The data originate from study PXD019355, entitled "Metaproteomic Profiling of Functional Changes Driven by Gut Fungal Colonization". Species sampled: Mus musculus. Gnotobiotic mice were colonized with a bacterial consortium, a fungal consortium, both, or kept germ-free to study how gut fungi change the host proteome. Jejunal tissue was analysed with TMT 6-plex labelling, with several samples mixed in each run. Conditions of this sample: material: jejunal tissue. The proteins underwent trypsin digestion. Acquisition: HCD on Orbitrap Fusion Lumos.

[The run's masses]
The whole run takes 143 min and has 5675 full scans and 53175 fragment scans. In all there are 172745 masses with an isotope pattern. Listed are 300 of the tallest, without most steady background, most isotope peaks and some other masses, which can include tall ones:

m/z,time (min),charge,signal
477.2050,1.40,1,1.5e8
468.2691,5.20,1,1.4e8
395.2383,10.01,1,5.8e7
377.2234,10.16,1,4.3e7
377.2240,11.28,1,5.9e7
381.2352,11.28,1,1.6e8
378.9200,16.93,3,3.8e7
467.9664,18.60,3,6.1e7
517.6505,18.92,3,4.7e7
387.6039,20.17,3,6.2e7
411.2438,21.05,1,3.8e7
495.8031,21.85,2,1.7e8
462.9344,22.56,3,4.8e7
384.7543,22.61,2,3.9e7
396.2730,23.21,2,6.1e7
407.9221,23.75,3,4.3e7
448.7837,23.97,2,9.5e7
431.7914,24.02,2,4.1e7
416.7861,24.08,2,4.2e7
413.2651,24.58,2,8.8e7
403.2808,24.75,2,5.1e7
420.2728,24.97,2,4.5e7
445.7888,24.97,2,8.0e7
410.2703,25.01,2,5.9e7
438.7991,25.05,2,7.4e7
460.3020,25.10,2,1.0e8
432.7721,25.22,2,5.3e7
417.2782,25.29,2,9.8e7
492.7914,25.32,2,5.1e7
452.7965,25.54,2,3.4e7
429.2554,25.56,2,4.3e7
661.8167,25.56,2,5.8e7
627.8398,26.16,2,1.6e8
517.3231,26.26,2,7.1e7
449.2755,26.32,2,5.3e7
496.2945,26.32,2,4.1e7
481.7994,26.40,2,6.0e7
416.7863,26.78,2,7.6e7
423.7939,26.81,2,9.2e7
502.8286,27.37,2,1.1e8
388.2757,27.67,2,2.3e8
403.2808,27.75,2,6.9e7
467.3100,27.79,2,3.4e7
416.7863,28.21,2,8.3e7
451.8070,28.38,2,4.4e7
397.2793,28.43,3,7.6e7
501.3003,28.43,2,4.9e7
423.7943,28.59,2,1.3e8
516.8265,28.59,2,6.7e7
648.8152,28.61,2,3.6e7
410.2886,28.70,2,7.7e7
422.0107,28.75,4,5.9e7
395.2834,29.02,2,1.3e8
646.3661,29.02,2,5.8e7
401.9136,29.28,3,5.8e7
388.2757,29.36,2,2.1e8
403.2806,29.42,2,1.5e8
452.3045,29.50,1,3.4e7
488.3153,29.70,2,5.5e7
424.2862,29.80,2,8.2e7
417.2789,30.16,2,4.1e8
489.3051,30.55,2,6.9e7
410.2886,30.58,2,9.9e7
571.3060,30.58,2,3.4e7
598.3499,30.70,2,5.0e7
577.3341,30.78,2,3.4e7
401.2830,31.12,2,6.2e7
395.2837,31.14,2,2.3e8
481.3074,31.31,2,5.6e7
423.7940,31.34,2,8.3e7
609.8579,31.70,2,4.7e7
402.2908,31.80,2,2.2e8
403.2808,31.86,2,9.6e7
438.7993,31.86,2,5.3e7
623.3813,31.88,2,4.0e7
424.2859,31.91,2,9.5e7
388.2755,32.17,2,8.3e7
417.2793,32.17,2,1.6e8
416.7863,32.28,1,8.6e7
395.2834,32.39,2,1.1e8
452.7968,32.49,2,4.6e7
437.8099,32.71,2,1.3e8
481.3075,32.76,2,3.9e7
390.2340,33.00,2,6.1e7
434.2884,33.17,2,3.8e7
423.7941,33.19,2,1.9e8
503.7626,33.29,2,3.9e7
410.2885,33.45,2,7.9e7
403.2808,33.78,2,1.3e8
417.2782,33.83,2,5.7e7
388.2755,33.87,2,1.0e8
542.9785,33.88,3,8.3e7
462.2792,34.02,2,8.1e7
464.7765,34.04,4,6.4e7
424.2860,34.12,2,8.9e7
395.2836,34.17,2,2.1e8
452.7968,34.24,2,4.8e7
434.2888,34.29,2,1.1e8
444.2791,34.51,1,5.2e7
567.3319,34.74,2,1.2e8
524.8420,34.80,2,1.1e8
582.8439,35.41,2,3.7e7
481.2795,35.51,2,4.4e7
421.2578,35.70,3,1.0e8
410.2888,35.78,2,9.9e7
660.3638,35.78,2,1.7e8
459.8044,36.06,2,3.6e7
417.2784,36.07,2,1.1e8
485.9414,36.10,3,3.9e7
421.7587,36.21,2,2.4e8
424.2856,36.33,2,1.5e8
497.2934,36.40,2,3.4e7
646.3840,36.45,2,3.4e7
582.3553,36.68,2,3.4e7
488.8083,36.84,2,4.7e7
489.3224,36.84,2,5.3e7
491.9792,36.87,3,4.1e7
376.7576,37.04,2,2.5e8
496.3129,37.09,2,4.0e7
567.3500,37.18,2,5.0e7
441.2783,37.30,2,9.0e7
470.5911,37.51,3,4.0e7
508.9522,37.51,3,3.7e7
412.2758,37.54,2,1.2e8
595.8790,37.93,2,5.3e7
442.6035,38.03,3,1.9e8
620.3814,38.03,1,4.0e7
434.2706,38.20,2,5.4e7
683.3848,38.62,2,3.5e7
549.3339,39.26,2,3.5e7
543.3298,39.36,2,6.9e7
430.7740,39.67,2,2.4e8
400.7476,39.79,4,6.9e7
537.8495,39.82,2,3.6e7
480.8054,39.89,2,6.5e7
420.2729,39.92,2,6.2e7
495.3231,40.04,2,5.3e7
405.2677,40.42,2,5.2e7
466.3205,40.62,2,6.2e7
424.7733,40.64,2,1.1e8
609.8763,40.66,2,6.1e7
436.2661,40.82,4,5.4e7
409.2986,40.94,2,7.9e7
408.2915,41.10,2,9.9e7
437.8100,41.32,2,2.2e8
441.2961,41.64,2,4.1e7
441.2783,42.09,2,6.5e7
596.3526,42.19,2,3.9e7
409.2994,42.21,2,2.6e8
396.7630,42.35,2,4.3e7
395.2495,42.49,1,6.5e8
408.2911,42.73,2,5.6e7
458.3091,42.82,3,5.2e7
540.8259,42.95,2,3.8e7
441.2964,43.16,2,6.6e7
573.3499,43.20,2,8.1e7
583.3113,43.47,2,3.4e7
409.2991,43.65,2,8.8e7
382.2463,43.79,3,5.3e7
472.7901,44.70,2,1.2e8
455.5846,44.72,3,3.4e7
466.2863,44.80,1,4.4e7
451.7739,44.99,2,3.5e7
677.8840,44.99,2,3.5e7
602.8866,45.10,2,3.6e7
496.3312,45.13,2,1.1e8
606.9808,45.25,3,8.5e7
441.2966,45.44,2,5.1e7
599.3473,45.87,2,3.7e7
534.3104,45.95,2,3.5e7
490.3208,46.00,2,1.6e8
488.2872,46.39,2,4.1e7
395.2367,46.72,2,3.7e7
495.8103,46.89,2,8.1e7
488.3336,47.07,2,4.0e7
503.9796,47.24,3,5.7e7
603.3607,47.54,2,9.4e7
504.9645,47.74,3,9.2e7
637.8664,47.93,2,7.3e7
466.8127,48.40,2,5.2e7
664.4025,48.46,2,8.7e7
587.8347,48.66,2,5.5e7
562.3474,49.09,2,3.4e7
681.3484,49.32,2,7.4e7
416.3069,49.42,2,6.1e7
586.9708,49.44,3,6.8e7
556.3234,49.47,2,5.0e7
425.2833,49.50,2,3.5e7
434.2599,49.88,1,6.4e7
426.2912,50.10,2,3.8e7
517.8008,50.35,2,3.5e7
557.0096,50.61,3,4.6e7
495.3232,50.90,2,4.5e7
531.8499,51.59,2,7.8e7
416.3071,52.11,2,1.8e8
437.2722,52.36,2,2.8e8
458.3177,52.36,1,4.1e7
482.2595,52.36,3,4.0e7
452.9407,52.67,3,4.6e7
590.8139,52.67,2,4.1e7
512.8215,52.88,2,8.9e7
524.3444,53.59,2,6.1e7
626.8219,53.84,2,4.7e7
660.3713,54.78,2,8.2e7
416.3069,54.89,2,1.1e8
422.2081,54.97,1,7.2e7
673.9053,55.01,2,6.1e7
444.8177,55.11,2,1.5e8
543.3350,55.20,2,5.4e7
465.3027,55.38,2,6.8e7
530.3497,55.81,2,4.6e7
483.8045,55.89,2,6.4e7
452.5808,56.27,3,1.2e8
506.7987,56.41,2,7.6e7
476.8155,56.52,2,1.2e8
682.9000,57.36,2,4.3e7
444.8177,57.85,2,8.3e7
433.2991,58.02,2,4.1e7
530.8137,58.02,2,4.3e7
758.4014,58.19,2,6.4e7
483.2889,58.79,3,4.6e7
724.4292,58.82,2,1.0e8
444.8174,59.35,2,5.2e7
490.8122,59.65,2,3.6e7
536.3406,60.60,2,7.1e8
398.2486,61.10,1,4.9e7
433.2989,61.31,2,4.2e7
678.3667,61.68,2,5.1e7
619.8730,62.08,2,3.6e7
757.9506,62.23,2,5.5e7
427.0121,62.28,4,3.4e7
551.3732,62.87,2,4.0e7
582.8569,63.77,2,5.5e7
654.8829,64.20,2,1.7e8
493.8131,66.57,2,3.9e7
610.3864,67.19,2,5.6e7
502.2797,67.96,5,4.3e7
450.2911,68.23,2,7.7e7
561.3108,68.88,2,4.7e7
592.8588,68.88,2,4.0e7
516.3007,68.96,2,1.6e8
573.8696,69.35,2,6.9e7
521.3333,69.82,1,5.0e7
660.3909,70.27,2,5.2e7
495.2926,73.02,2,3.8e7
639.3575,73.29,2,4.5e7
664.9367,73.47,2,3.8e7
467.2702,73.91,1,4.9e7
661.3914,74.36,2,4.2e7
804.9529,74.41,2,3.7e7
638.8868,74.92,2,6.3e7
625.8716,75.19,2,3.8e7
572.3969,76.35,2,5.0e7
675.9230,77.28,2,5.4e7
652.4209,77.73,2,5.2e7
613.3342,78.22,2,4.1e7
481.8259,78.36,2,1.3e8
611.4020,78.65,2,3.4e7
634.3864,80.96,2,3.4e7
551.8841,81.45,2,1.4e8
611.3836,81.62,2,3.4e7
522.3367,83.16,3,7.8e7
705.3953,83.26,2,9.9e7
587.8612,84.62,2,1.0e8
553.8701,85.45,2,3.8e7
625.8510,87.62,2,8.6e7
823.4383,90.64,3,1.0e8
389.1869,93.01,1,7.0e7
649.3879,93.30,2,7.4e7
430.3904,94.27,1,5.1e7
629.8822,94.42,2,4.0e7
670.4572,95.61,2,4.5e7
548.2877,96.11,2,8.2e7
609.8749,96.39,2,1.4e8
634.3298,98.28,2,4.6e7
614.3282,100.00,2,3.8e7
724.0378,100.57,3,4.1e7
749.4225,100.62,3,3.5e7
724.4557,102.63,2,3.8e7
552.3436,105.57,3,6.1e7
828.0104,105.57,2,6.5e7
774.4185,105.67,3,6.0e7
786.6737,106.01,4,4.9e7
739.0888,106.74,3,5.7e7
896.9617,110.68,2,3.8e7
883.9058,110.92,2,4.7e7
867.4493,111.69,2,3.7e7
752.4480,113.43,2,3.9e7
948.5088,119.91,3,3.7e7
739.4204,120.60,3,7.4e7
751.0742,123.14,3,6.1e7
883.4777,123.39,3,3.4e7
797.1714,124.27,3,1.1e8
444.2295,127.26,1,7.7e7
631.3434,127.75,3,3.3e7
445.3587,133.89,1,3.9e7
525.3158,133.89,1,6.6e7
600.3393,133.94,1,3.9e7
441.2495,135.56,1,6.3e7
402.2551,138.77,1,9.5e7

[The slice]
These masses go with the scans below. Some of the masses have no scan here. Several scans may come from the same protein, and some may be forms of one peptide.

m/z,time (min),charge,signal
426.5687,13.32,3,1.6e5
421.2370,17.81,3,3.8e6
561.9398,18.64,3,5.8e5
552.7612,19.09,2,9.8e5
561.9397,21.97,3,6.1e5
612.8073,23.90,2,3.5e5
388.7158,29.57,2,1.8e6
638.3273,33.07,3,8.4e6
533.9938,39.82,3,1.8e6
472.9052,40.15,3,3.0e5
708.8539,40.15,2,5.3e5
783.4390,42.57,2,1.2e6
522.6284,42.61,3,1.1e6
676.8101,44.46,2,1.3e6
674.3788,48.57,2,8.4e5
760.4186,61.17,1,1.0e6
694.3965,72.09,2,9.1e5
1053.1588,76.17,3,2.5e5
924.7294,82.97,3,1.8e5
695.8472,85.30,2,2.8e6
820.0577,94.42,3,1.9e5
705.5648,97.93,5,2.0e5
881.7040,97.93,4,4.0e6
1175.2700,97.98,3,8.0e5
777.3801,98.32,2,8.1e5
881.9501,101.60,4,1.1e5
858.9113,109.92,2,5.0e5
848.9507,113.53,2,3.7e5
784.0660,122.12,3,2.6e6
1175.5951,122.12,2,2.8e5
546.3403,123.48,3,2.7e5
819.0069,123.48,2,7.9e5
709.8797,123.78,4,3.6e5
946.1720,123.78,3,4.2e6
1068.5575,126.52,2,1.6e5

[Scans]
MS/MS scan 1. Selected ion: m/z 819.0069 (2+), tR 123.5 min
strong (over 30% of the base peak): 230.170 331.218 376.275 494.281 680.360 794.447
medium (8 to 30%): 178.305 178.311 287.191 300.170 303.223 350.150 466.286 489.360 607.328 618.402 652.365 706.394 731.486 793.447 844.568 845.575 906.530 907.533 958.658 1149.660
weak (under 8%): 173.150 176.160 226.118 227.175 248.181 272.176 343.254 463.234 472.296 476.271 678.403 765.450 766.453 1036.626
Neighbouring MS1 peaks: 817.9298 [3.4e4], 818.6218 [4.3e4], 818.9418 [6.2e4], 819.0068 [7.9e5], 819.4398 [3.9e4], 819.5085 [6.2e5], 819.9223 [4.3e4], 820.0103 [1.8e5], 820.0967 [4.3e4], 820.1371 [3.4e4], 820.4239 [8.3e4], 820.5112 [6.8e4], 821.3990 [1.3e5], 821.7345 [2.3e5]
What each peak is: 376.275 y1 | 489.360 y2 | 618.402 y3 | 731.486 y4 | 844.568 y5 | 331.218 b1 | 494.281 b2 | 680.360 b3 | 793.447 b4 | 906.530 b5 | 476.271 b2-H2O | 303.223 a1 | 466.286 a2 | 652.365 a3 | 765.450 a4 | 227.175 int. II | 272.176 int. WI-CO | 300.170 int. WI | 350.150 int. YW | 463.234 int. YWI | 230.170 cleaved tag
Peptide: (tmt)-TYWIIIELK(tmt) 99%
Protein: Epithelial cell adhesion molecule (Epcam, Q99JW5)

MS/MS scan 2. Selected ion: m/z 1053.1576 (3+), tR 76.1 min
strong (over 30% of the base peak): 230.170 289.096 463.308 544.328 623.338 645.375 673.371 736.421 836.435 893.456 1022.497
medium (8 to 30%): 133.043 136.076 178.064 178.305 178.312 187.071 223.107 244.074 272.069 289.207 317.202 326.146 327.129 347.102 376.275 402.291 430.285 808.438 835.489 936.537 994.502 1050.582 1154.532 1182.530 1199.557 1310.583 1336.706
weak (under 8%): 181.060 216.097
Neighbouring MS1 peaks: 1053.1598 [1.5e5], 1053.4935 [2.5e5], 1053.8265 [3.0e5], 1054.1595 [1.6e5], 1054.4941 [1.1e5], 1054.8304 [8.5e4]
What each peak is: 376.275 y1 | 463.308 y2 | 623.338 y3 | 736.421 y4 | 835.489 y5 | 936.537 y6 | 1050.582 y7 | 1336.706 y10 | 317.202 b1 | 430.285 b2 | 544.328 b3 | 673.371 b4 | 836.435 b5 | 893.456 b6 | 1022.497 b7 | 1182.530 b8 | 1310.583 b9 | 289.207 a1 | 402.291 a2 | 645.375 a4 | 808.438 a5 | 994.502 a7 | 1154.532 a8 | 187.071 int. GE | 216.097 int. NT | 289.096 int. C(cam)Q | 347.102 int. GEC(cam) | 133.043 C(cam) immonium | 136.076 Y immonium | 230.170 cleaved tag
Peptide: (tmt)-SLNEYGEC(cam)QC(cam)TSYGTQNTVIC(cam)SK(tmt) 99%
Protein: Epithelial cell adhesion molecule (Epcam, Q99JW5)

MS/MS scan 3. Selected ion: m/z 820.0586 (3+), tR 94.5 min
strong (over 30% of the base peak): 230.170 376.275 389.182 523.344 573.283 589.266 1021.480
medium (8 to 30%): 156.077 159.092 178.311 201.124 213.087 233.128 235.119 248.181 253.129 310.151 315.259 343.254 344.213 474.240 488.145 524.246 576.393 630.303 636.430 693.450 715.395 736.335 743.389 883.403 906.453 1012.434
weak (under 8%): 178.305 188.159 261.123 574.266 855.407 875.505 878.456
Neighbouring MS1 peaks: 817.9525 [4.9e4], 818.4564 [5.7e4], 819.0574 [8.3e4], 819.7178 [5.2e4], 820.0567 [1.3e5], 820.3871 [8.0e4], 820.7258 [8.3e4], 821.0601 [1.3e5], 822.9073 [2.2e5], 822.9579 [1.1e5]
What each peak is: 376.275 y1 | 523.344 y2 | 636.430 y3 | 693.450 y4 | 344.213 b1 | 573.283 b3 | 630.303 b4 | 743.389 b5 | 906.453 b6 | 1021.480 b7 | 715.395 a5 | 878.456 a6 | 488.145 int. DPDC(cam) | 230.170 cleaved tag
Peptide: (tmt)-NNDGLYDPDC(cam)DEQGLFK(tmt) 99%
Protein: Epithelial cell adhesion molecule (Epcam, Q99JW5)

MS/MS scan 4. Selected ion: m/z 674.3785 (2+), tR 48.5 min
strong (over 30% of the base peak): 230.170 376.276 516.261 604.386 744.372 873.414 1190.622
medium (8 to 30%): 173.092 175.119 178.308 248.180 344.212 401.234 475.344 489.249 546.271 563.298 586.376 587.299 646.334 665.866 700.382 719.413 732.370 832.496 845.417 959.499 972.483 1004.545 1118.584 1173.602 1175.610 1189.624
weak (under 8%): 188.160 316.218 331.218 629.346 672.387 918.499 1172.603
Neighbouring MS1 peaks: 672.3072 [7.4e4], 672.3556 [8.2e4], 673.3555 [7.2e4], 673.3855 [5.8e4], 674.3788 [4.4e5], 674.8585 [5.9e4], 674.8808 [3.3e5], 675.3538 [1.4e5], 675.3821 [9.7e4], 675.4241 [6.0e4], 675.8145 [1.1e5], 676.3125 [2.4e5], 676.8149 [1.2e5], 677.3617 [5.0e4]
What each peak is: 376.276 y1 | 475.344 y2 | 604.386 y3 | 719.413 y4 | 832.496 y5 | 1004.545 y7 | 344.212 b1 | 401.234 b2 | 516.261 b3 | 629.346 b4 | 744.372 b5 | 873.414 b6 | 972.483 b7 | 586.376 y3-H2O | 316.218 a1 | 845.417 a6 | 665.866 parent-NH3 2+ | 230.170 cleaved tag
Peptide: (tmt)-NGDLDEVK(tmt) 99%
Protein: Myotrophin (Mtpn, P62774)

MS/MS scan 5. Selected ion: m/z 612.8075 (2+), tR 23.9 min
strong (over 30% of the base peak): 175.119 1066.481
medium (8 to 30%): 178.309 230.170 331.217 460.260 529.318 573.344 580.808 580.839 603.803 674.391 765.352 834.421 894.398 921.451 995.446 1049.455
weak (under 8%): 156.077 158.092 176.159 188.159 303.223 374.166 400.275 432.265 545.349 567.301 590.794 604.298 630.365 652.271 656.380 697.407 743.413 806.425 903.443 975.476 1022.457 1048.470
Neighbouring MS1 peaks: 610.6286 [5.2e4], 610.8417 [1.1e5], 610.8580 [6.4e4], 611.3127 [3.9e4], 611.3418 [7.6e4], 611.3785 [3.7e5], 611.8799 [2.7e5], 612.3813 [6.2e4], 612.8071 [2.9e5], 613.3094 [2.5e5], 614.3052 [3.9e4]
What each peak is: 175.119 y1 | 652.271 y5 | 765.352 y6 | 894.398 y7 | 331.217 b1 | 460.260 b2 | 573.344 b3 | 674.391 b4 | 834.421 b5 | 921.451 b6 | 158.092 y1-NH3 | 374.166 y3-NH3 | 656.380 b4-H2O | 903.443 b6-H2O | 303.223 a1 | 432.265 a2 | 545.349 a3 | 806.425 a5 | 603.803 parent-H2O 2+ | 604.298 parent-NH3 2+ | 230.170 cleaved tag
Peptide: (tmt)-TEITC(cam)SER 99%
Protein: Epithelial cell adhesion molecule (Epcam, Q99JW5)

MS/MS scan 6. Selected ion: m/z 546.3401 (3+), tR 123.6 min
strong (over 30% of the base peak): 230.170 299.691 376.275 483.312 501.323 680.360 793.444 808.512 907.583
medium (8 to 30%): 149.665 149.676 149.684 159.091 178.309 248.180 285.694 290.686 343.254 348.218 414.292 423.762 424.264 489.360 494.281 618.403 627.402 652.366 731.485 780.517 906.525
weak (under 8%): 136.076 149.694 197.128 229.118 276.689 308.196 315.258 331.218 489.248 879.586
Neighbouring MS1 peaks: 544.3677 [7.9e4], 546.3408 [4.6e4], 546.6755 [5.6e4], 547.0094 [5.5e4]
The same neutral mass as scan 1, at another charge and at about the same time. Shared peaks include that scan's b2, b3, b4, b5, y1, y2, y3 and y4.
What each peak is: 376.275 y1 | 489.360 y2 | 618.403 y3 | 731.485 y4 | 331.218 b1 | 494.281 b2 | 680.360 b3 | 793.444 b4 | 906.525 b5 | 652.366 a3 | 136.076 Y immonium | 159.091 W immonium | 230.170 cleaved tag
Peptide: (tmt)-TYWIIIELK(tmt) 99%
Protein: Epithelial cell adhesion molecule (Epcam, Q99JW5)

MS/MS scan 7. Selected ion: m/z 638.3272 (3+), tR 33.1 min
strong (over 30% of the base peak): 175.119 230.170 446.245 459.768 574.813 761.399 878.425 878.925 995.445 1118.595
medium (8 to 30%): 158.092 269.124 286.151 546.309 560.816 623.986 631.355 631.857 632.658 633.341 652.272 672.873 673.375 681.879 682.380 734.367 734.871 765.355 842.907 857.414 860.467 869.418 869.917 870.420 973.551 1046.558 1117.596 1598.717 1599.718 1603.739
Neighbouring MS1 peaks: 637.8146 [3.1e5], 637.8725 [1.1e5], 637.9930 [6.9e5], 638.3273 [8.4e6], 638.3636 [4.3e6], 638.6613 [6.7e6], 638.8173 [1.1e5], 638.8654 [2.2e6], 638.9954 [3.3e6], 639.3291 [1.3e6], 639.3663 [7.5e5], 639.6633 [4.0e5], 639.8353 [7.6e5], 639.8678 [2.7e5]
Compared with scan 5, this peptide measures about 688.36 Da heavier. The peaks in common include that scan's y1, y5 and y6.
What each peak is: 175.119 y1 | 652.272 y5 | 765.355 y6 | 995.445 y8 | 734.367 y10 2+ | 446.245 b2 | 459.768 b4 2+ | 574.813 b6 2+ | 631.355 b7 2+ | 681.879 b8 2+ | 158.092 y1-NH3 | 286.151 y2-H2O | 672.873 b8-H2O 2+ | 632.658 parent-NH3 3+ | 230.170 cleaved tag | 631.857 b7 2+ M+1 | 673.375 b8-H2O 2+ M+1 | 682.380 b8 2+ M+1 | 734.871 y10 2+ M+1
Peptide: (tmt)-TDK(tmt)DTEITC(cam)SER 99%
Protein: Epithelial cell adhesion molecule (Epcam, Q99JW5)
Likely also present: (tmt)-GSTASQVLQR, 2+, precursor 638.36. Ions: 546.309 b4 | 633.341 b5 | 761.399 b6 | 860.467 b7 | 973.551 b8

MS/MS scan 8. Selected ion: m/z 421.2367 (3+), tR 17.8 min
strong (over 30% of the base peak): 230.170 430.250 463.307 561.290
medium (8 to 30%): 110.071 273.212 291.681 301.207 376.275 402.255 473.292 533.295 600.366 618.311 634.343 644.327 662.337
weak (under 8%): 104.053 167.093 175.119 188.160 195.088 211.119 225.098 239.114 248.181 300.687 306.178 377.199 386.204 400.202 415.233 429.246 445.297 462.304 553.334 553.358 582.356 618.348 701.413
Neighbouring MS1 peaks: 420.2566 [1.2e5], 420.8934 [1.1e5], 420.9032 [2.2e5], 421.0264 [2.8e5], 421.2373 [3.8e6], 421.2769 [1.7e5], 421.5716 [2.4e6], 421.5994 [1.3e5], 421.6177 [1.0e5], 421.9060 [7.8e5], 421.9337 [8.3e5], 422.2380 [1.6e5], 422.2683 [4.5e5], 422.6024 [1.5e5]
What each peak is: 376.275 y1 | 463.307 y2 | 600.366 y3 | 300.687 y3 2+ | 701.413 y4 | 301.207 b1 | 430.250 b2 | 561.290 b3 | 662.337 b4 | 400.202 b5 2+ | 445.297 y2-H2O | 582.356 y3-H2O | 291.681 y3-H2O 2+ | 644.327 b4-H2O | 273.212 a1 | 402.255 a2 | 533.295 a3 | 634.343 a4 | 415.233 parent-H2O 3+ | 211.119 int. TH-CO | 225.098 int. HS | 239.114 int. TH | 104.053 M immonium | 110.071 H immonium | 230.170 cleaved tag
Peptide: (tmt)-AEMTHSK(tmt) 99%
Protein: Epithelial cell adhesion molecule (Epcam, Q99JW5)

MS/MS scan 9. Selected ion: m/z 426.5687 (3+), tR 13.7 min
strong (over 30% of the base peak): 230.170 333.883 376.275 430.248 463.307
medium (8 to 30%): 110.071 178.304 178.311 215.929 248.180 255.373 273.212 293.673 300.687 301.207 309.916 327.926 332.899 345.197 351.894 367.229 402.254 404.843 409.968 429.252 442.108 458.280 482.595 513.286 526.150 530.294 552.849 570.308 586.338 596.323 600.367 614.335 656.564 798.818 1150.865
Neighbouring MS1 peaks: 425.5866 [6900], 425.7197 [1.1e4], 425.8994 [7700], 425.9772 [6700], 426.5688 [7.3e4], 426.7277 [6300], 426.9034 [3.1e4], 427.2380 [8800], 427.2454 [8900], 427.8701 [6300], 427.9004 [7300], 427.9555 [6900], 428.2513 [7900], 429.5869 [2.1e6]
Relative to scan 8, this peptide measures about 16.00 Da heavier. Recurring here: scan 8's b1, b2, y1, y2, y3 and y3 2+.
What each peak is: 376.275 y1 | 463.307 y2 | 600.367 y3 | 300.687 y3 2+ | 301.207 b1 | 430.248 b2 | 513.286 b3-CH4SO | 614.335 b4-CH4SO | 273.212 a1 | 402.254 a2 | 110.071 H immonium | 230.170 cleaved tag
Peptide: (tmt)-AEM(ox)THSK(tmt) 95%
Protein: Epithelial cell adhesion molecule (Epcam, Q99JW5)

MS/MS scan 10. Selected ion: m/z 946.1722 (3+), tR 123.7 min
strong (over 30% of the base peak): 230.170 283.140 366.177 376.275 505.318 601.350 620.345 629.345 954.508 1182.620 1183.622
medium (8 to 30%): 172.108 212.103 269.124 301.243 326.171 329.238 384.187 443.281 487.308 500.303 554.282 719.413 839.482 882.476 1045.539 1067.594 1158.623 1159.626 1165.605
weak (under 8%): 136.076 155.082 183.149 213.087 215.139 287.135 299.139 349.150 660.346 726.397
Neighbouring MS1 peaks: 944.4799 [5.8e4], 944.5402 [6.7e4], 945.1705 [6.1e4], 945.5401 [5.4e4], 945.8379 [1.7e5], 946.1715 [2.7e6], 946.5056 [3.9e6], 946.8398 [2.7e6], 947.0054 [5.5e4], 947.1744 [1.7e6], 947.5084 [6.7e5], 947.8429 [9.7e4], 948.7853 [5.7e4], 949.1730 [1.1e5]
What each peak is: 376.275 y1 | 505.318 y2 | 620.345 y3 | 719.413 y4 | 882.476 y5 | 1045.539 y6 | 1158.623 y7 | 329.238 b1 | 443.281 b2 | 500.303 b3 | 629.345 b4 | 726.397 b5 | 839.482 b6 | 954.508 b7 | 1067.594 b8 | 1182.620 b9 | 487.308 y2-H2O | 301.243 a1 | 601.350 a4 | 155.082 int. PG | 213.087 int. DP | 215.139 int. TL | 269.124 int. GQT-H2O | 283.140 int. PGQ | 287.135 int. GQT | 326.171 int. PLD | 384.187 int. PGQT | 554.282 int. PLDLD | 136.076 Y immonium | 230.170 cleaved tag | 1159.626 y7 M+1 | 1183.622 b9 M+1
Peptide: (tmt)-VNGEPLDLDPGQTLIYYVDEK(tmt) 99%
Protein: Epithelial cell adhesion molecule (Epcam, Q99JW5)

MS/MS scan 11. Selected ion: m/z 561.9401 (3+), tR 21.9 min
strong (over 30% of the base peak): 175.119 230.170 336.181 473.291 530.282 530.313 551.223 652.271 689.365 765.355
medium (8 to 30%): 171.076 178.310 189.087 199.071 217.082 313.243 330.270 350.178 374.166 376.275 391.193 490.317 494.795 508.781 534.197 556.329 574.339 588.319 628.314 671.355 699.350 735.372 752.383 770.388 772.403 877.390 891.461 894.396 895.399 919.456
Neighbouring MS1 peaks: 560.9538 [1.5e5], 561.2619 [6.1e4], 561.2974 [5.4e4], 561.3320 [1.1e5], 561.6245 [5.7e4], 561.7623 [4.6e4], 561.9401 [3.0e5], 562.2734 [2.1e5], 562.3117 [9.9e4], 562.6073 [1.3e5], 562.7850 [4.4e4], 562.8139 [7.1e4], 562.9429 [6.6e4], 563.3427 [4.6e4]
Against scan 7, this peptide measures about 229.16 Da lighter. Shared peaks include scan 7's y1, y5 and y6. Shifted by that mass: that scan's b2 to 217.082.
What each peak is: 175.119 y1 | 391.193 y3 | 551.223 y4 | 652.271 y5 | 765.355 y6 | 894.396 y7 | 217.082 b2 | 574.339 b3 | 689.365 b4 | 919.456 b6 | 374.166 y3-NH3 | 534.197 y4-NH3 | 199.071 b2-H2O | 556.329 b3-H2O | 671.355 b4-H2O | 336.181 b4-H2O 2+ | 772.403 b5-H2O | 189.087 a2 | 891.461 a6 | 473.291 int. DK(tmt) | 588.319 int. DK(tmt)D | 230.170 cleaved tag | 895.399 y7 M+1
Peptide: TDK(tmt)DTEITC(cam)SER 99%
Protein: Epithelial cell adhesion molecule (Epcam, Q99JW5)

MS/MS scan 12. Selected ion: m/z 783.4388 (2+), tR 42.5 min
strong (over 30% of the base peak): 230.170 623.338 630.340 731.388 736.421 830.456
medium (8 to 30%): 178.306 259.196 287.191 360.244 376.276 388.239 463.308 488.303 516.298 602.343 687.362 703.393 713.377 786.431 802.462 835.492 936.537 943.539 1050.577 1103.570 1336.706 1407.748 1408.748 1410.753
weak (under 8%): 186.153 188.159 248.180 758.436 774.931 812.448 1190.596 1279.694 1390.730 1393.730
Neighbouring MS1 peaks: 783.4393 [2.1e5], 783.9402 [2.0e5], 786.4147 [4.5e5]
Against scan 2, the neutral mass is about 1591.59 Da lighter. The peaks in common include scan 2's y1, y2, y3, y4, y5, y6 and y7.
What each peak is: 376.276 y1 | 463.308 y2 | 623.338 y3 | 736.421 y4 | 835.492 y5 | 936.537 y6 | 1050.577 y7 | 1279.694 y9 | 287.191 b1 | 388.239 b2 | 516.298 b3 | 630.340 b4 | 731.388 b5 | 830.456 b6 | 943.539 b7 | 1103.570 b8 | 1190.596 b9 | 713.377 b5-H2O | 812.448 b6-H2O | 259.196 a1 | 360.244 a2 | 488.303 a3 | 602.343 a4 | 703.393 a5 | 802.462 a6 | 774.931 parent-NH3 2+ | 230.170 cleaved tag
Peptide: (tmt)-GTQNTVIC(cam)SK(tmt) 99%
Protein: Epithelial cell adhesion molecule (Epcam, Q99JW5)

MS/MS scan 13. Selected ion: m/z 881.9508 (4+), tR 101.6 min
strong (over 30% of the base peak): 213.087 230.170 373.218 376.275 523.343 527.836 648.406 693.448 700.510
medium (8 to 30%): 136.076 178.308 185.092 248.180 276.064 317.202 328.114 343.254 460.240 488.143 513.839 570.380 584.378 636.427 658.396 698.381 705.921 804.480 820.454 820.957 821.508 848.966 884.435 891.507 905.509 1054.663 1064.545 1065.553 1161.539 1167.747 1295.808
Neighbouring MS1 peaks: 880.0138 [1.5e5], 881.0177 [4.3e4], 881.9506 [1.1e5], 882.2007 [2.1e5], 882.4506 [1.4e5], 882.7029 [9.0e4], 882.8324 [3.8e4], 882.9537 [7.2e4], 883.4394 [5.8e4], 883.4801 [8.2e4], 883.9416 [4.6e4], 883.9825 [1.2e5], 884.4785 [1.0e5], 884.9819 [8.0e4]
Against scan 3, the neutral mass is about 1066.62 Da heavier. Recurring here: scan 3's y1, y2, y3 and y4.
What each peak is: 376.275 y1 | 523.343 y2 | 636.427 y3 | 693.448 y4 | 821.508 y5 | 343.254 b1 | 700.510 b2 | 1054.663 b6 | 527.836 b6 2+ | 1167.747 b7 | 584.378 b7 2+ | 1295.808 b8 | 648.406 b8 2+ | 705.921 b9 2+ | 820.454 b11 2+ | 848.966 b12 2+ | 905.509 b13 2+ | 804.480 y5-NH3 | 185.092 int. DP-CO | 213.087 int. DP | 276.064 int. DC(cam) | 328.114 int. DPD | 488.143 int. DPDC(cam) | 136.076 Y immonium | 230.170 cleaved tag | 820.957 b11 2+ M+1
Peptide: (tmt)-IK(tmt)PEGAIQN(deam)NDGLYDPDC(cam)DEQGLFK(tmt) 85%; (tmt)-IK(tmt)PEGAIQNN(deam)DGLYDPDC(cam)DEQGLFK(tmt) 15%
Protein: Epithelial cell adhesion molecule (Epcam, Q99JW5)

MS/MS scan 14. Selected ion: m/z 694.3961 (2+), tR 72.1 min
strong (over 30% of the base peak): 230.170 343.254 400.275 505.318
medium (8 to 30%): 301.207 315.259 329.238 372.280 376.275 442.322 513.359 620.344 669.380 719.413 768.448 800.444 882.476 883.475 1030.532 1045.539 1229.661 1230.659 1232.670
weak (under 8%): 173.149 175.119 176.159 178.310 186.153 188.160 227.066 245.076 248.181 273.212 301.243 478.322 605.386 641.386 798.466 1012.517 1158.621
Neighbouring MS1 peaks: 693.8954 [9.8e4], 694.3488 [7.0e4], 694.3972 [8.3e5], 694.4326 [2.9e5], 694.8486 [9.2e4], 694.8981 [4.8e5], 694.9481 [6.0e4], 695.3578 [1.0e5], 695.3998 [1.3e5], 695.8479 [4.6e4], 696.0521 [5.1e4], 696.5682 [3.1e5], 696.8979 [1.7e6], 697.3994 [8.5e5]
Compared with scan 10, this peptide measures about 1448.72 Da lighter. Recurring here: scan 10's y1, y2, y3, y4, y5 and y6.
What each peak is: 376.275 y1 | 505.318 y2 | 620.344 y3 | 719.413 y4 | 882.476 y5 | 1045.539 y6 | 343.254 b1 | 669.380 b3 | 768.448 b4 | 883.475 b5 | 1012.517 b6 | 315.259 a1 | 478.322 a2 | 641.386 a3 | 227.066 int. DE-H2O | 245.076 int. DE | 230.170 cleaved tag
Peptide: (tmt)-IYYVDEK(tmt) 99%
Protein: Epithelial cell adhesion molecule (Epcam, Q99JW5)

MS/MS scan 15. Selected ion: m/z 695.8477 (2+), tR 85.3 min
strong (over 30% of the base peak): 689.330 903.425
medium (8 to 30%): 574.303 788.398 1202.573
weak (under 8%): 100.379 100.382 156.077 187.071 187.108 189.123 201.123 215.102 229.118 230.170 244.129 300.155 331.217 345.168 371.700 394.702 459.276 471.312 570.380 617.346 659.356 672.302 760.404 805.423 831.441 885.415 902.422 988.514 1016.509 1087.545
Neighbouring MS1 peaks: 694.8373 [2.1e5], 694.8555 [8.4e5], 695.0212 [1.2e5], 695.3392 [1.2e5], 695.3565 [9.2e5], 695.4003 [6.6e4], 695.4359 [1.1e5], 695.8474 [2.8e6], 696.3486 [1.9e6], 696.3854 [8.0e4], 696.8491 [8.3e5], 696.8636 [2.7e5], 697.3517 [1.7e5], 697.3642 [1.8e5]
What each peak is: 189.123 y2 | 331.217 b1 | 459.276 b2 | 574.303 b3 | 689.330 b4 | 788.398 b5 | 903.425 b6 | 1016.509 b7 | 1087.545 b8 | 1202.573 b9 | 672.302 b4-NH3 | 885.415 b6-H2O | 760.404 a5 | 988.514 a7 | 187.071 int. AD | 187.108 int. DV-CO | 201.123 int. DI-CO | 215.102 int. DV | 229.118 int. DI | 300.155 int. DIA | 230.170 cleaved tag
Peptide: (tmt)-TQDDVDIADVA 99%
Protein: Epithelial cell adhesion molecule (Epcam, Q99JW5)

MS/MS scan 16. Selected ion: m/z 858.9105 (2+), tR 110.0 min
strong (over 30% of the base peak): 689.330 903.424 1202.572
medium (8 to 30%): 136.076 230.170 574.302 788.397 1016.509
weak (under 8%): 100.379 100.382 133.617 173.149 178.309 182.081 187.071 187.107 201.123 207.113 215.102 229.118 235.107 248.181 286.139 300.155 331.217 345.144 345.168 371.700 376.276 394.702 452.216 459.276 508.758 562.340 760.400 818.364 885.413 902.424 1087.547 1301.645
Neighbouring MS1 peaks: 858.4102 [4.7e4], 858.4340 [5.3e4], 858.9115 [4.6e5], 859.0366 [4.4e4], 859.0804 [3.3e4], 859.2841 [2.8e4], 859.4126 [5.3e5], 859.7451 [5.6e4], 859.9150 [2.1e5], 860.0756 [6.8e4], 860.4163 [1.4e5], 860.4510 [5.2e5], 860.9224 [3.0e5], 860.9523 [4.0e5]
Relative to scan 15, the neutral mass is about 326.13 Da heavier. The peaks in common include that scan's b2, b3, b4, b5, b6, b7, b8 and b9.
What each peak is: 182.081 y1 | 345.144 y2 | 331.217 b1 | 459.276 b2 | 574.302 b3 | 689.330 b4 | 788.397 b5 | 903.424 b6 | 1016.509 b7 | 1087.547 b8 | 1202.572 b9 | 1301.645 b10 | 885.413 b6-H2O | 760.400 a5 | 187.071 int. AD | 187.107 int. DV-CO | 201.123 int. DI-CO | 207.113 int. AY-CO | 215.102 int. DV | 229.118 int. DI | 235.107 int. AY | 286.139 int. ADV | 300.155 int. DIA | 136.076 Y immonium | 230.170 cleaved tag
Peptide: (tmt)-TQDDVDIADVAYY 99%
Protein: Epithelial cell adhesion molecule (Epcam, Q99JW5)

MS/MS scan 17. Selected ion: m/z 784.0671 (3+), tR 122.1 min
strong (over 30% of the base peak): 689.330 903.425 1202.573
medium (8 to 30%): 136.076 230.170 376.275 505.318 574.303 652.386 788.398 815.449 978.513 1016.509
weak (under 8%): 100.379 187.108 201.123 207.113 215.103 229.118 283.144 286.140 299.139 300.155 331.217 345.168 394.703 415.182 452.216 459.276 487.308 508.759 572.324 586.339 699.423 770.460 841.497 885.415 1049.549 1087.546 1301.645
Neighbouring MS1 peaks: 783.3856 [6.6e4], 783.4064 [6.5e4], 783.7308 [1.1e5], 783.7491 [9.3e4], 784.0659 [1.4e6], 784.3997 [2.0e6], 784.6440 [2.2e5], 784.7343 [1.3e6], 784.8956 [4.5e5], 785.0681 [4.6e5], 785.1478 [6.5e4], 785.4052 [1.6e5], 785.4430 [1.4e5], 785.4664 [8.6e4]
Compared with scan 16, the neutral mass is about 633.37 Da heavier. Shared peaks include scan 16's b3, b4, b5, b6, b7, b8, b9 and b10. Shifted by that mass: that scan's y1 to 815.449 (y4 here), y2 to 978.513 (y5 here).
What each peak is: 376.275 y1 | 505.318 y2 | 652.386 y3 | 815.449 y4 | 978.513 y5 | 1049.549 y6 | 331.217 b1 | 459.276 b2 | 574.303 b3 | 689.330 b4 | 788.398 b5 | 903.425 b6 | 1016.509 b7 | 1087.546 b8 | 1202.573 b9 | 1301.645 b10 | 487.308 y2-H2O | 885.415 b6-H2O | 187.108 int. DV-CO | 201.123 int. DI-CO | 215.103 int. DV | 229.118 int. DI | 286.140 int. ADV | 300.155 int. DIA | 415.182 int. DIAD | 136.076 Y immonium | 230.170 cleaved tag
Peptide: (tmt)-TQDDVDIADVAYYFEK(tmt) 99%
Protein: Epithelial cell adhesion molecule (Epcam, Q99JW5)

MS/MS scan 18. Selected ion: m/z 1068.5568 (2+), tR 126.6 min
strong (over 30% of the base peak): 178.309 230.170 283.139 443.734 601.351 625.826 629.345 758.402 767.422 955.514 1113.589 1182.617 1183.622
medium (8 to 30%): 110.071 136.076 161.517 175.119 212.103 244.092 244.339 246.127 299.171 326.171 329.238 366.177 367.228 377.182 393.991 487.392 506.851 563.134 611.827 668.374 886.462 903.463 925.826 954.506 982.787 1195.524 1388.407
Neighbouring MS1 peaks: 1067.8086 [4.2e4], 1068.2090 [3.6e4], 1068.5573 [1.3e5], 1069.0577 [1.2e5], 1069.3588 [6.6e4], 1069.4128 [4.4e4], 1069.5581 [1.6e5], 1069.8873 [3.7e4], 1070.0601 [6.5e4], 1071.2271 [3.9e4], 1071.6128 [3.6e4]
What each peak is: -
Peptide: unidentified

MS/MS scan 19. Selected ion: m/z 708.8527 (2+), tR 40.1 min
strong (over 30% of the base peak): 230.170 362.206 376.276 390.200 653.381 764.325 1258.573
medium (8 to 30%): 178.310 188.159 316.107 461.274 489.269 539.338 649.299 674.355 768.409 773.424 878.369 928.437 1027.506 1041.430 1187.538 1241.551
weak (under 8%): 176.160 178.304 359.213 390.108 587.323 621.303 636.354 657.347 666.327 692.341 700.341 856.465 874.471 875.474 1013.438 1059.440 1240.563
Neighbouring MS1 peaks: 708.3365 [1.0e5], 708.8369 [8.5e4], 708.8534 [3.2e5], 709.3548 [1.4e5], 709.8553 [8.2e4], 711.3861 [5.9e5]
What each peak is: 376.276 y1 | 539.338 y2 | 653.381 y3 | 768.409 y4 | 928.437 y5 | 1027.506 y6 | 390.200 b1 | 489.269 b2 | 649.299 b3 | 764.325 b4 | 878.369 b5 | 1041.430 b6 | 636.354 y3-NH3 | 362.206 a1 | 461.274 a2 | 621.303 a3 | 1013.438 a6 | 700.341 parent-NH3 2+ | 390.108 int. C(cam)DN | 230.170 cleaved tag
Peptide: (tmt)-C(cam)VC(cam)DNYK(tmt) 99%
Protein: Epithelial cell adhesion molecule (Epcam, Q99JW5)

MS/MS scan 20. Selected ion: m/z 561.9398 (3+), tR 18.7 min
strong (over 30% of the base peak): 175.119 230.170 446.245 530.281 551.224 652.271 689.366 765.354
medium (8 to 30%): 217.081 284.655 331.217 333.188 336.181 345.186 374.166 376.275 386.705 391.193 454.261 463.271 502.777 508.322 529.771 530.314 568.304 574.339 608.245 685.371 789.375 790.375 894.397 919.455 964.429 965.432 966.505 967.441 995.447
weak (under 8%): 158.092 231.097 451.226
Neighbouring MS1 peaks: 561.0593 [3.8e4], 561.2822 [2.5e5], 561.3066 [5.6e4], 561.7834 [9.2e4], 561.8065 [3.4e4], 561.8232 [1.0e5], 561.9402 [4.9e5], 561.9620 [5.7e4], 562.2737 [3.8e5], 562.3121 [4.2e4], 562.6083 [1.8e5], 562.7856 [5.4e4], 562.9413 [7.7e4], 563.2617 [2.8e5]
Same precursor as scan 11, but 3 min earlier. Recurring here: that scan's b4, b6, y1, y3, y4, y5, y6 and y7.
What each peak is: 175.119 y1 | 391.193 y3 | 551.224 y4 | 652.271 y5 | 765.354 y6 | 894.397 y7 | 995.447 y8 | 217.081 b2 | 574.339 b3 | 689.366 b4 | 345.186 b4 2+ | 919.455 b6 | 158.092 y1-NH3 | 374.166 y3-NH3 | 336.181 b4-H2O 2+ | 386.705 b5-H2O 2+ | 451.226 b6-H2O 2+ | 231.097 int. TE | 230.170 cleaved tag
Peptide: TDK(tmt)DTEITC(cam)SER 99%
Protein: Epithelial cell adhesion molecule (Epcam, Q99JW5)

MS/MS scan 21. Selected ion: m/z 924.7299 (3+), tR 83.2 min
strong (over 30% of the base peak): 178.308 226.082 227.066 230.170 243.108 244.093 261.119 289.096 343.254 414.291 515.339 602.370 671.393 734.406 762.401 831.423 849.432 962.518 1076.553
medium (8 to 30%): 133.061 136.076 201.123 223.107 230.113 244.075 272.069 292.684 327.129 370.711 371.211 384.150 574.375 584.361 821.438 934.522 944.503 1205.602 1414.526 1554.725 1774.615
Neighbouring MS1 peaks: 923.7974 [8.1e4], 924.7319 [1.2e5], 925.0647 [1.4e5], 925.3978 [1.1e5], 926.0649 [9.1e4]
What each peak is: 133.061 y1 | 261.119 y2 | 343.254 b1 | 414.291 b2 | 515.339 b3 | 602.370 b4 | 762.401 b5 | 849.432 b6 | 962.518 b7 | 1076.553 b8 | 1205.602 b9 | 1554.725 b12 | 243.108 y2-H2O | 244.093 y2-NH3 | 584.361 b4-H2O | 831.423 b6-H2O | 944.503 b7-H2O | 574.375 a4 | 734.406 a5 | 821.438 a6 | 934.522 a7 | 201.123 int. SL | 230.113 int. TQ | 289.096 int. C(cam)Q | 136.076 Y immonium | 230.170 cleaved tag
Peptide: (tmt)-LATSC(cam)SLNEYGEC(cam)QC(cam)TSYGTQN 99%
Protein: Epithelial cell adhesion molecule (Epcam, Q99JW5)

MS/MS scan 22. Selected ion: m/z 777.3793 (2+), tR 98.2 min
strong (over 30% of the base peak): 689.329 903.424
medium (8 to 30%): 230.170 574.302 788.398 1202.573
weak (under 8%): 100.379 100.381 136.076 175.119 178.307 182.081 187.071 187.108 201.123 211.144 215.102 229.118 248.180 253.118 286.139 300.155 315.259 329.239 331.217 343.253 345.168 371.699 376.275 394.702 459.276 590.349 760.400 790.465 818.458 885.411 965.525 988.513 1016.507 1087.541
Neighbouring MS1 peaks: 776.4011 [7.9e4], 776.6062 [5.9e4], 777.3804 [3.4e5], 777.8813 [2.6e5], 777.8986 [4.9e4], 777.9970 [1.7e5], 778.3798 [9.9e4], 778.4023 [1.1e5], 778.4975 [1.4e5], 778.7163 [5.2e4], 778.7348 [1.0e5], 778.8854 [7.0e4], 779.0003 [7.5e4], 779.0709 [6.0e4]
Against scan 16, this peptide measures about 163.06 Da lighter. Recurring here: that scan's b3, b4, b5, b6, b7, b8, b9 and y1.
What each peak is: 182.081 y1 | 253.118 y2 | 331.217 b1 | 459.276 b2 | 574.302 b3 | 689.329 b4 | 788.398 b5 | 903.424 b6 | 1016.507 b7 | 1087.541 b8 | 1202.573 b9 | 885.411 b6-H2O | 760.400 a5 | 988.513 a7 | 187.071 int. AD | 187.108 int. DV-CO | 201.123 int. DI-CO | 215.102 int. DV | 229.118 int. DI | 286.139 int. ADV | 300.155 int. DIA | 136.076 Y immonium | 230.170 cleaved tag
Peptide: (tmt)-TQDDVDIADVAY 99%
Protein: Epithelial cell adhesion molecule (Epcam, Q99JW5)

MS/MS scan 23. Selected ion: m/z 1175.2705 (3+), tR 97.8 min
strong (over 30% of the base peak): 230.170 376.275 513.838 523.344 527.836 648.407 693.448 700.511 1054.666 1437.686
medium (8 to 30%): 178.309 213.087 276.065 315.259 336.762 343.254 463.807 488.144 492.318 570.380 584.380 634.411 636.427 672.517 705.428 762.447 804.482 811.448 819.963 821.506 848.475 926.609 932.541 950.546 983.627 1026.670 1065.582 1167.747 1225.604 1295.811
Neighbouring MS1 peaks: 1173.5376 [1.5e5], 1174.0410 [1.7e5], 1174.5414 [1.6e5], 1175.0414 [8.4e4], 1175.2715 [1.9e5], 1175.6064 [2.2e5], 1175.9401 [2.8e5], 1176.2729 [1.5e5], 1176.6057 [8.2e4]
Relative to scan 13, the neutral mass is about 0.98 Da lighter. Shared peaks include that scan's b7 2+, b8, b8 2+, y1, y2, y3, y4 and y5. Shifted by that mass, divided by the ion's charge: that scan's b9 2+ to 705.428, b11 2+ to 819.963, b12 2+ to 848.475.
What each peak is: 376.275 y1 | 523.344 y2 | 636.427 y3 | 693.448 y4 | 821.506 y5 | 950.546 y6 | 1065.582 y7 | 1225.604 y8 | 1437.686 y10 | 343.254 b1 | 700.511 b2 | 926.609 b4 | 463.807 b4 2+ | 983.627 b5 | 492.318 b5 2+ | 1054.666 b6 | 527.836 b6 2+ | 1167.747 b7 | 584.380 b7 2+ | 1295.811 b8 | 648.407 b8 2+ | 705.428 b9 2+ | 762.447 b10 2+ | 819.963 b11 2+ | 848.475 b12 2+ | 804.482 y5-NH3 | 932.541 y6-H2O | 811.448 b11-NH3 2+ | 315.259 a1 | 672.517 a2 | 1026.670 a6 | 213.087 int. DP | 276.065 int. DC(cam) | 488.144 int. DPDC(cam) | 230.170 cleaved tag
Peptide: (tmt)-IK(tmt)PEGAIQNNDGLYDPDC(cam)DEQGLFK(tmt) 99%
Protein: Epithelial cell adhesion molecule (Epcam, Q99JW5)

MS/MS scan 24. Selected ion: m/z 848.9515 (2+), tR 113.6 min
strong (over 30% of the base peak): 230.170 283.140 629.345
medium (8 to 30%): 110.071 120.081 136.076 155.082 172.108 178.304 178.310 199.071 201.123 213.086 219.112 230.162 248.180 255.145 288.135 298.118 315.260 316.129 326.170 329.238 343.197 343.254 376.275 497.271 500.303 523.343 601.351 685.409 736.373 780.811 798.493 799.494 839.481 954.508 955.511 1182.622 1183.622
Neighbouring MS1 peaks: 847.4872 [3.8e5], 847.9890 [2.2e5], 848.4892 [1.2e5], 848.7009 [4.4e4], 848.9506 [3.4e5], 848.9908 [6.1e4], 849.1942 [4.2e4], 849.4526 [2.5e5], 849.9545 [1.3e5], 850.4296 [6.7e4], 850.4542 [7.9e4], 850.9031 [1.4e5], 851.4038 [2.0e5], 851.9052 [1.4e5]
Against scan 10, this peptide measures about 1139.61 Da lighter. Shared peaks include scan 10's b1, b3, b4, b6, b7 and b9.
What each peak is: 329.238 b1 | 500.303 b3 | 629.345 b4 | 839.481 b6 | 954.508 b7 | 1182.622 b9 | 343.197 y3-H2O | 497.271 y5-H2O | 601.351 a4 | 283.140 int. PGQ | 326.170 int. PLD | 230.170 cleaved tag
Peptide: (tmt)-VNGEPLDLDPGQTL 85%
Protein: Epithelial cell adhesion molecule (Epcam, Q99JW5)

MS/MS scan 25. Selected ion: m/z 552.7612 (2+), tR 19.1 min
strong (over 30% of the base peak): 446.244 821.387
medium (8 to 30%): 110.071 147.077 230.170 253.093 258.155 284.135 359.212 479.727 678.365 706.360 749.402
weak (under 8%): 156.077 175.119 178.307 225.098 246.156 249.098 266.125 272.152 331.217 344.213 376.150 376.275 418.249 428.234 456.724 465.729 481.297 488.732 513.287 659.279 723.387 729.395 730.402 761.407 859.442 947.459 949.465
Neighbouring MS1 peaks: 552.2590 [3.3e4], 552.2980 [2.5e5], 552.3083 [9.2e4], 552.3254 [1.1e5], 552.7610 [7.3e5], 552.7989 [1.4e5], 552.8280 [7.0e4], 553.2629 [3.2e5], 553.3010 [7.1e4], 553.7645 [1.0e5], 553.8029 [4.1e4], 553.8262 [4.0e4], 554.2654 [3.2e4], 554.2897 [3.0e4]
What each peak is: 147.077 y1 | 284.135 y2 | 659.279 y5 | 359.212 b1 | 446.244 b2 | 706.360 b4 | 821.387 b5 | 479.727 b6 2+ | 266.125 y2-H2O | 428.234 b2-H2O | 331.217 a1 | 418.249 a2 | 678.365 a4 | 225.098 int. DH-CO | 253.093 int. DH | 376.150 int. PYD | 110.071 H immonium | 230.170 cleaved tag
Peptide: (tmt)-ESPYDHQ 95%
Protein: Epithelial cell adhesion molecule (Epcam, Q99JW5)

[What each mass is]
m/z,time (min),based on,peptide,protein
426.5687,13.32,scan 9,(tmt)-AEM(ox)THSK(tmt),Epcam
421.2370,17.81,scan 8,(tmt)-AEMTHSK(tmt),Epcam
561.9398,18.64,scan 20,TDK(tmt)DTEITC(cam)SER,Epcam
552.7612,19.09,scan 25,(tmt)-ESPYDHQ,Epcam
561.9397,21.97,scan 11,TDK(tmt)DTEITC(cam)SER,Epcam
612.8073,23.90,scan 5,(tmt)-TEITC(cam)SER,Epcam
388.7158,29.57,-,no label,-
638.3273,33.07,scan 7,(tmt)-TDK(tmt)DTEITC(cam)SER,Epcam
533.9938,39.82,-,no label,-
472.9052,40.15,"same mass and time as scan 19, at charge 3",(tmt)-C(cam)VC(cam)DNYK(tmt),Epcam
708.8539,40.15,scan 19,(tmt)-C(cam)VC(cam)DNYK(tmt),Epcam
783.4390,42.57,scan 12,(tmt)-GTQNTVIC(cam)SK(tmt),Epcam
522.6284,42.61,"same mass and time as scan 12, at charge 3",(tmt)-GTQNTVIC(cam)SK(tmt),Epcam
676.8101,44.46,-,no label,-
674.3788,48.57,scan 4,(tmt)-NGDLDEVK(tmt),Mtpn
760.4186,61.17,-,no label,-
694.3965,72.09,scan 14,(tmt)-IYYVDEK(tmt),Epcam
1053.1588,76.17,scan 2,(tmt)-SLNEYGEC(cam)QC(cam)TSYGTQNTVIC(cam)SK(tmt),Epcam
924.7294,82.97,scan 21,(tmt)-LATSC(cam)SLNEYGEC(cam)QC(cam)TSYGTQN,Epcam
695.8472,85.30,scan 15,(tmt)-TQDDVDIADVA,Epcam
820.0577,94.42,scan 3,(tmt)-NNDGLYDPDC(cam)DEQGLFK(tmt),Epcam
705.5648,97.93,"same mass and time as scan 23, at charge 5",(tmt)-IK(tmt)PEGAIQNNDGLYDPDC(cam)DEQGLFK(tmt),Epcam
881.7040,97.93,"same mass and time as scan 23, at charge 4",(tmt)-IK(tmt)PEGAIQNNDGLYDPDC(cam)DEQGLFK(tmt),Epcam
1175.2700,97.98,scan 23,(tmt)-IK(tmt)PEGAIQNNDGLYDPDC(cam)DEQGLFK(tmt),Epcam
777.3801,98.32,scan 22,(tmt)-TQDDVDIADVAY,Epcam
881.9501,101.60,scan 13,(tmt)-IK(tmt)PEGAIQN(deam)NDGLYDPDC(cam)DEQGLFK(tmt) (site uncertain),Epcam
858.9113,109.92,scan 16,(tmt)-TQDDVDIADVAYY,Epcam
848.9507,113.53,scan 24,(tmt)-VNGEPLDLDPGQTL,Epcam
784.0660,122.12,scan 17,(tmt)-TQDDVDIADVAYYFEK(tmt),Epcam
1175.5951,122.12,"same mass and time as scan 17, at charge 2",(tmt)-TQDDVDIADVAYYFEK(tmt),Epcam
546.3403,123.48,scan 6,(tmt)-TYWIIIELK(tmt),Epcam
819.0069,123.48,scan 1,(tmt)-TYWIIIELK(tmt),Epcam
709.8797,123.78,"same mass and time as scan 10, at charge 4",(tmt)-VNGEPLDLDPGQTLIYYVDEK(tmt),Epcam
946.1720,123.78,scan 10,(tmt)-VNGEPLDLDPGQTLIYYVDEK(tmt),Epcam
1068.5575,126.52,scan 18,no label,-

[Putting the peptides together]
- Scans 1, 2, 3, 5, 6, 7, 8, 9, 10, 11, 12, 13, 14, 15, 16, 17, 19, 20, 21, 22, 23, 24 and 25: 18 peptides of Epithelial cell adhesion molecule (Epcam, Q99JW5). These scans cover residues 27-61, 71-77, 82-106, 127-138, 141-149, 154-160, 203-218 and 236-256 of its 315 residues.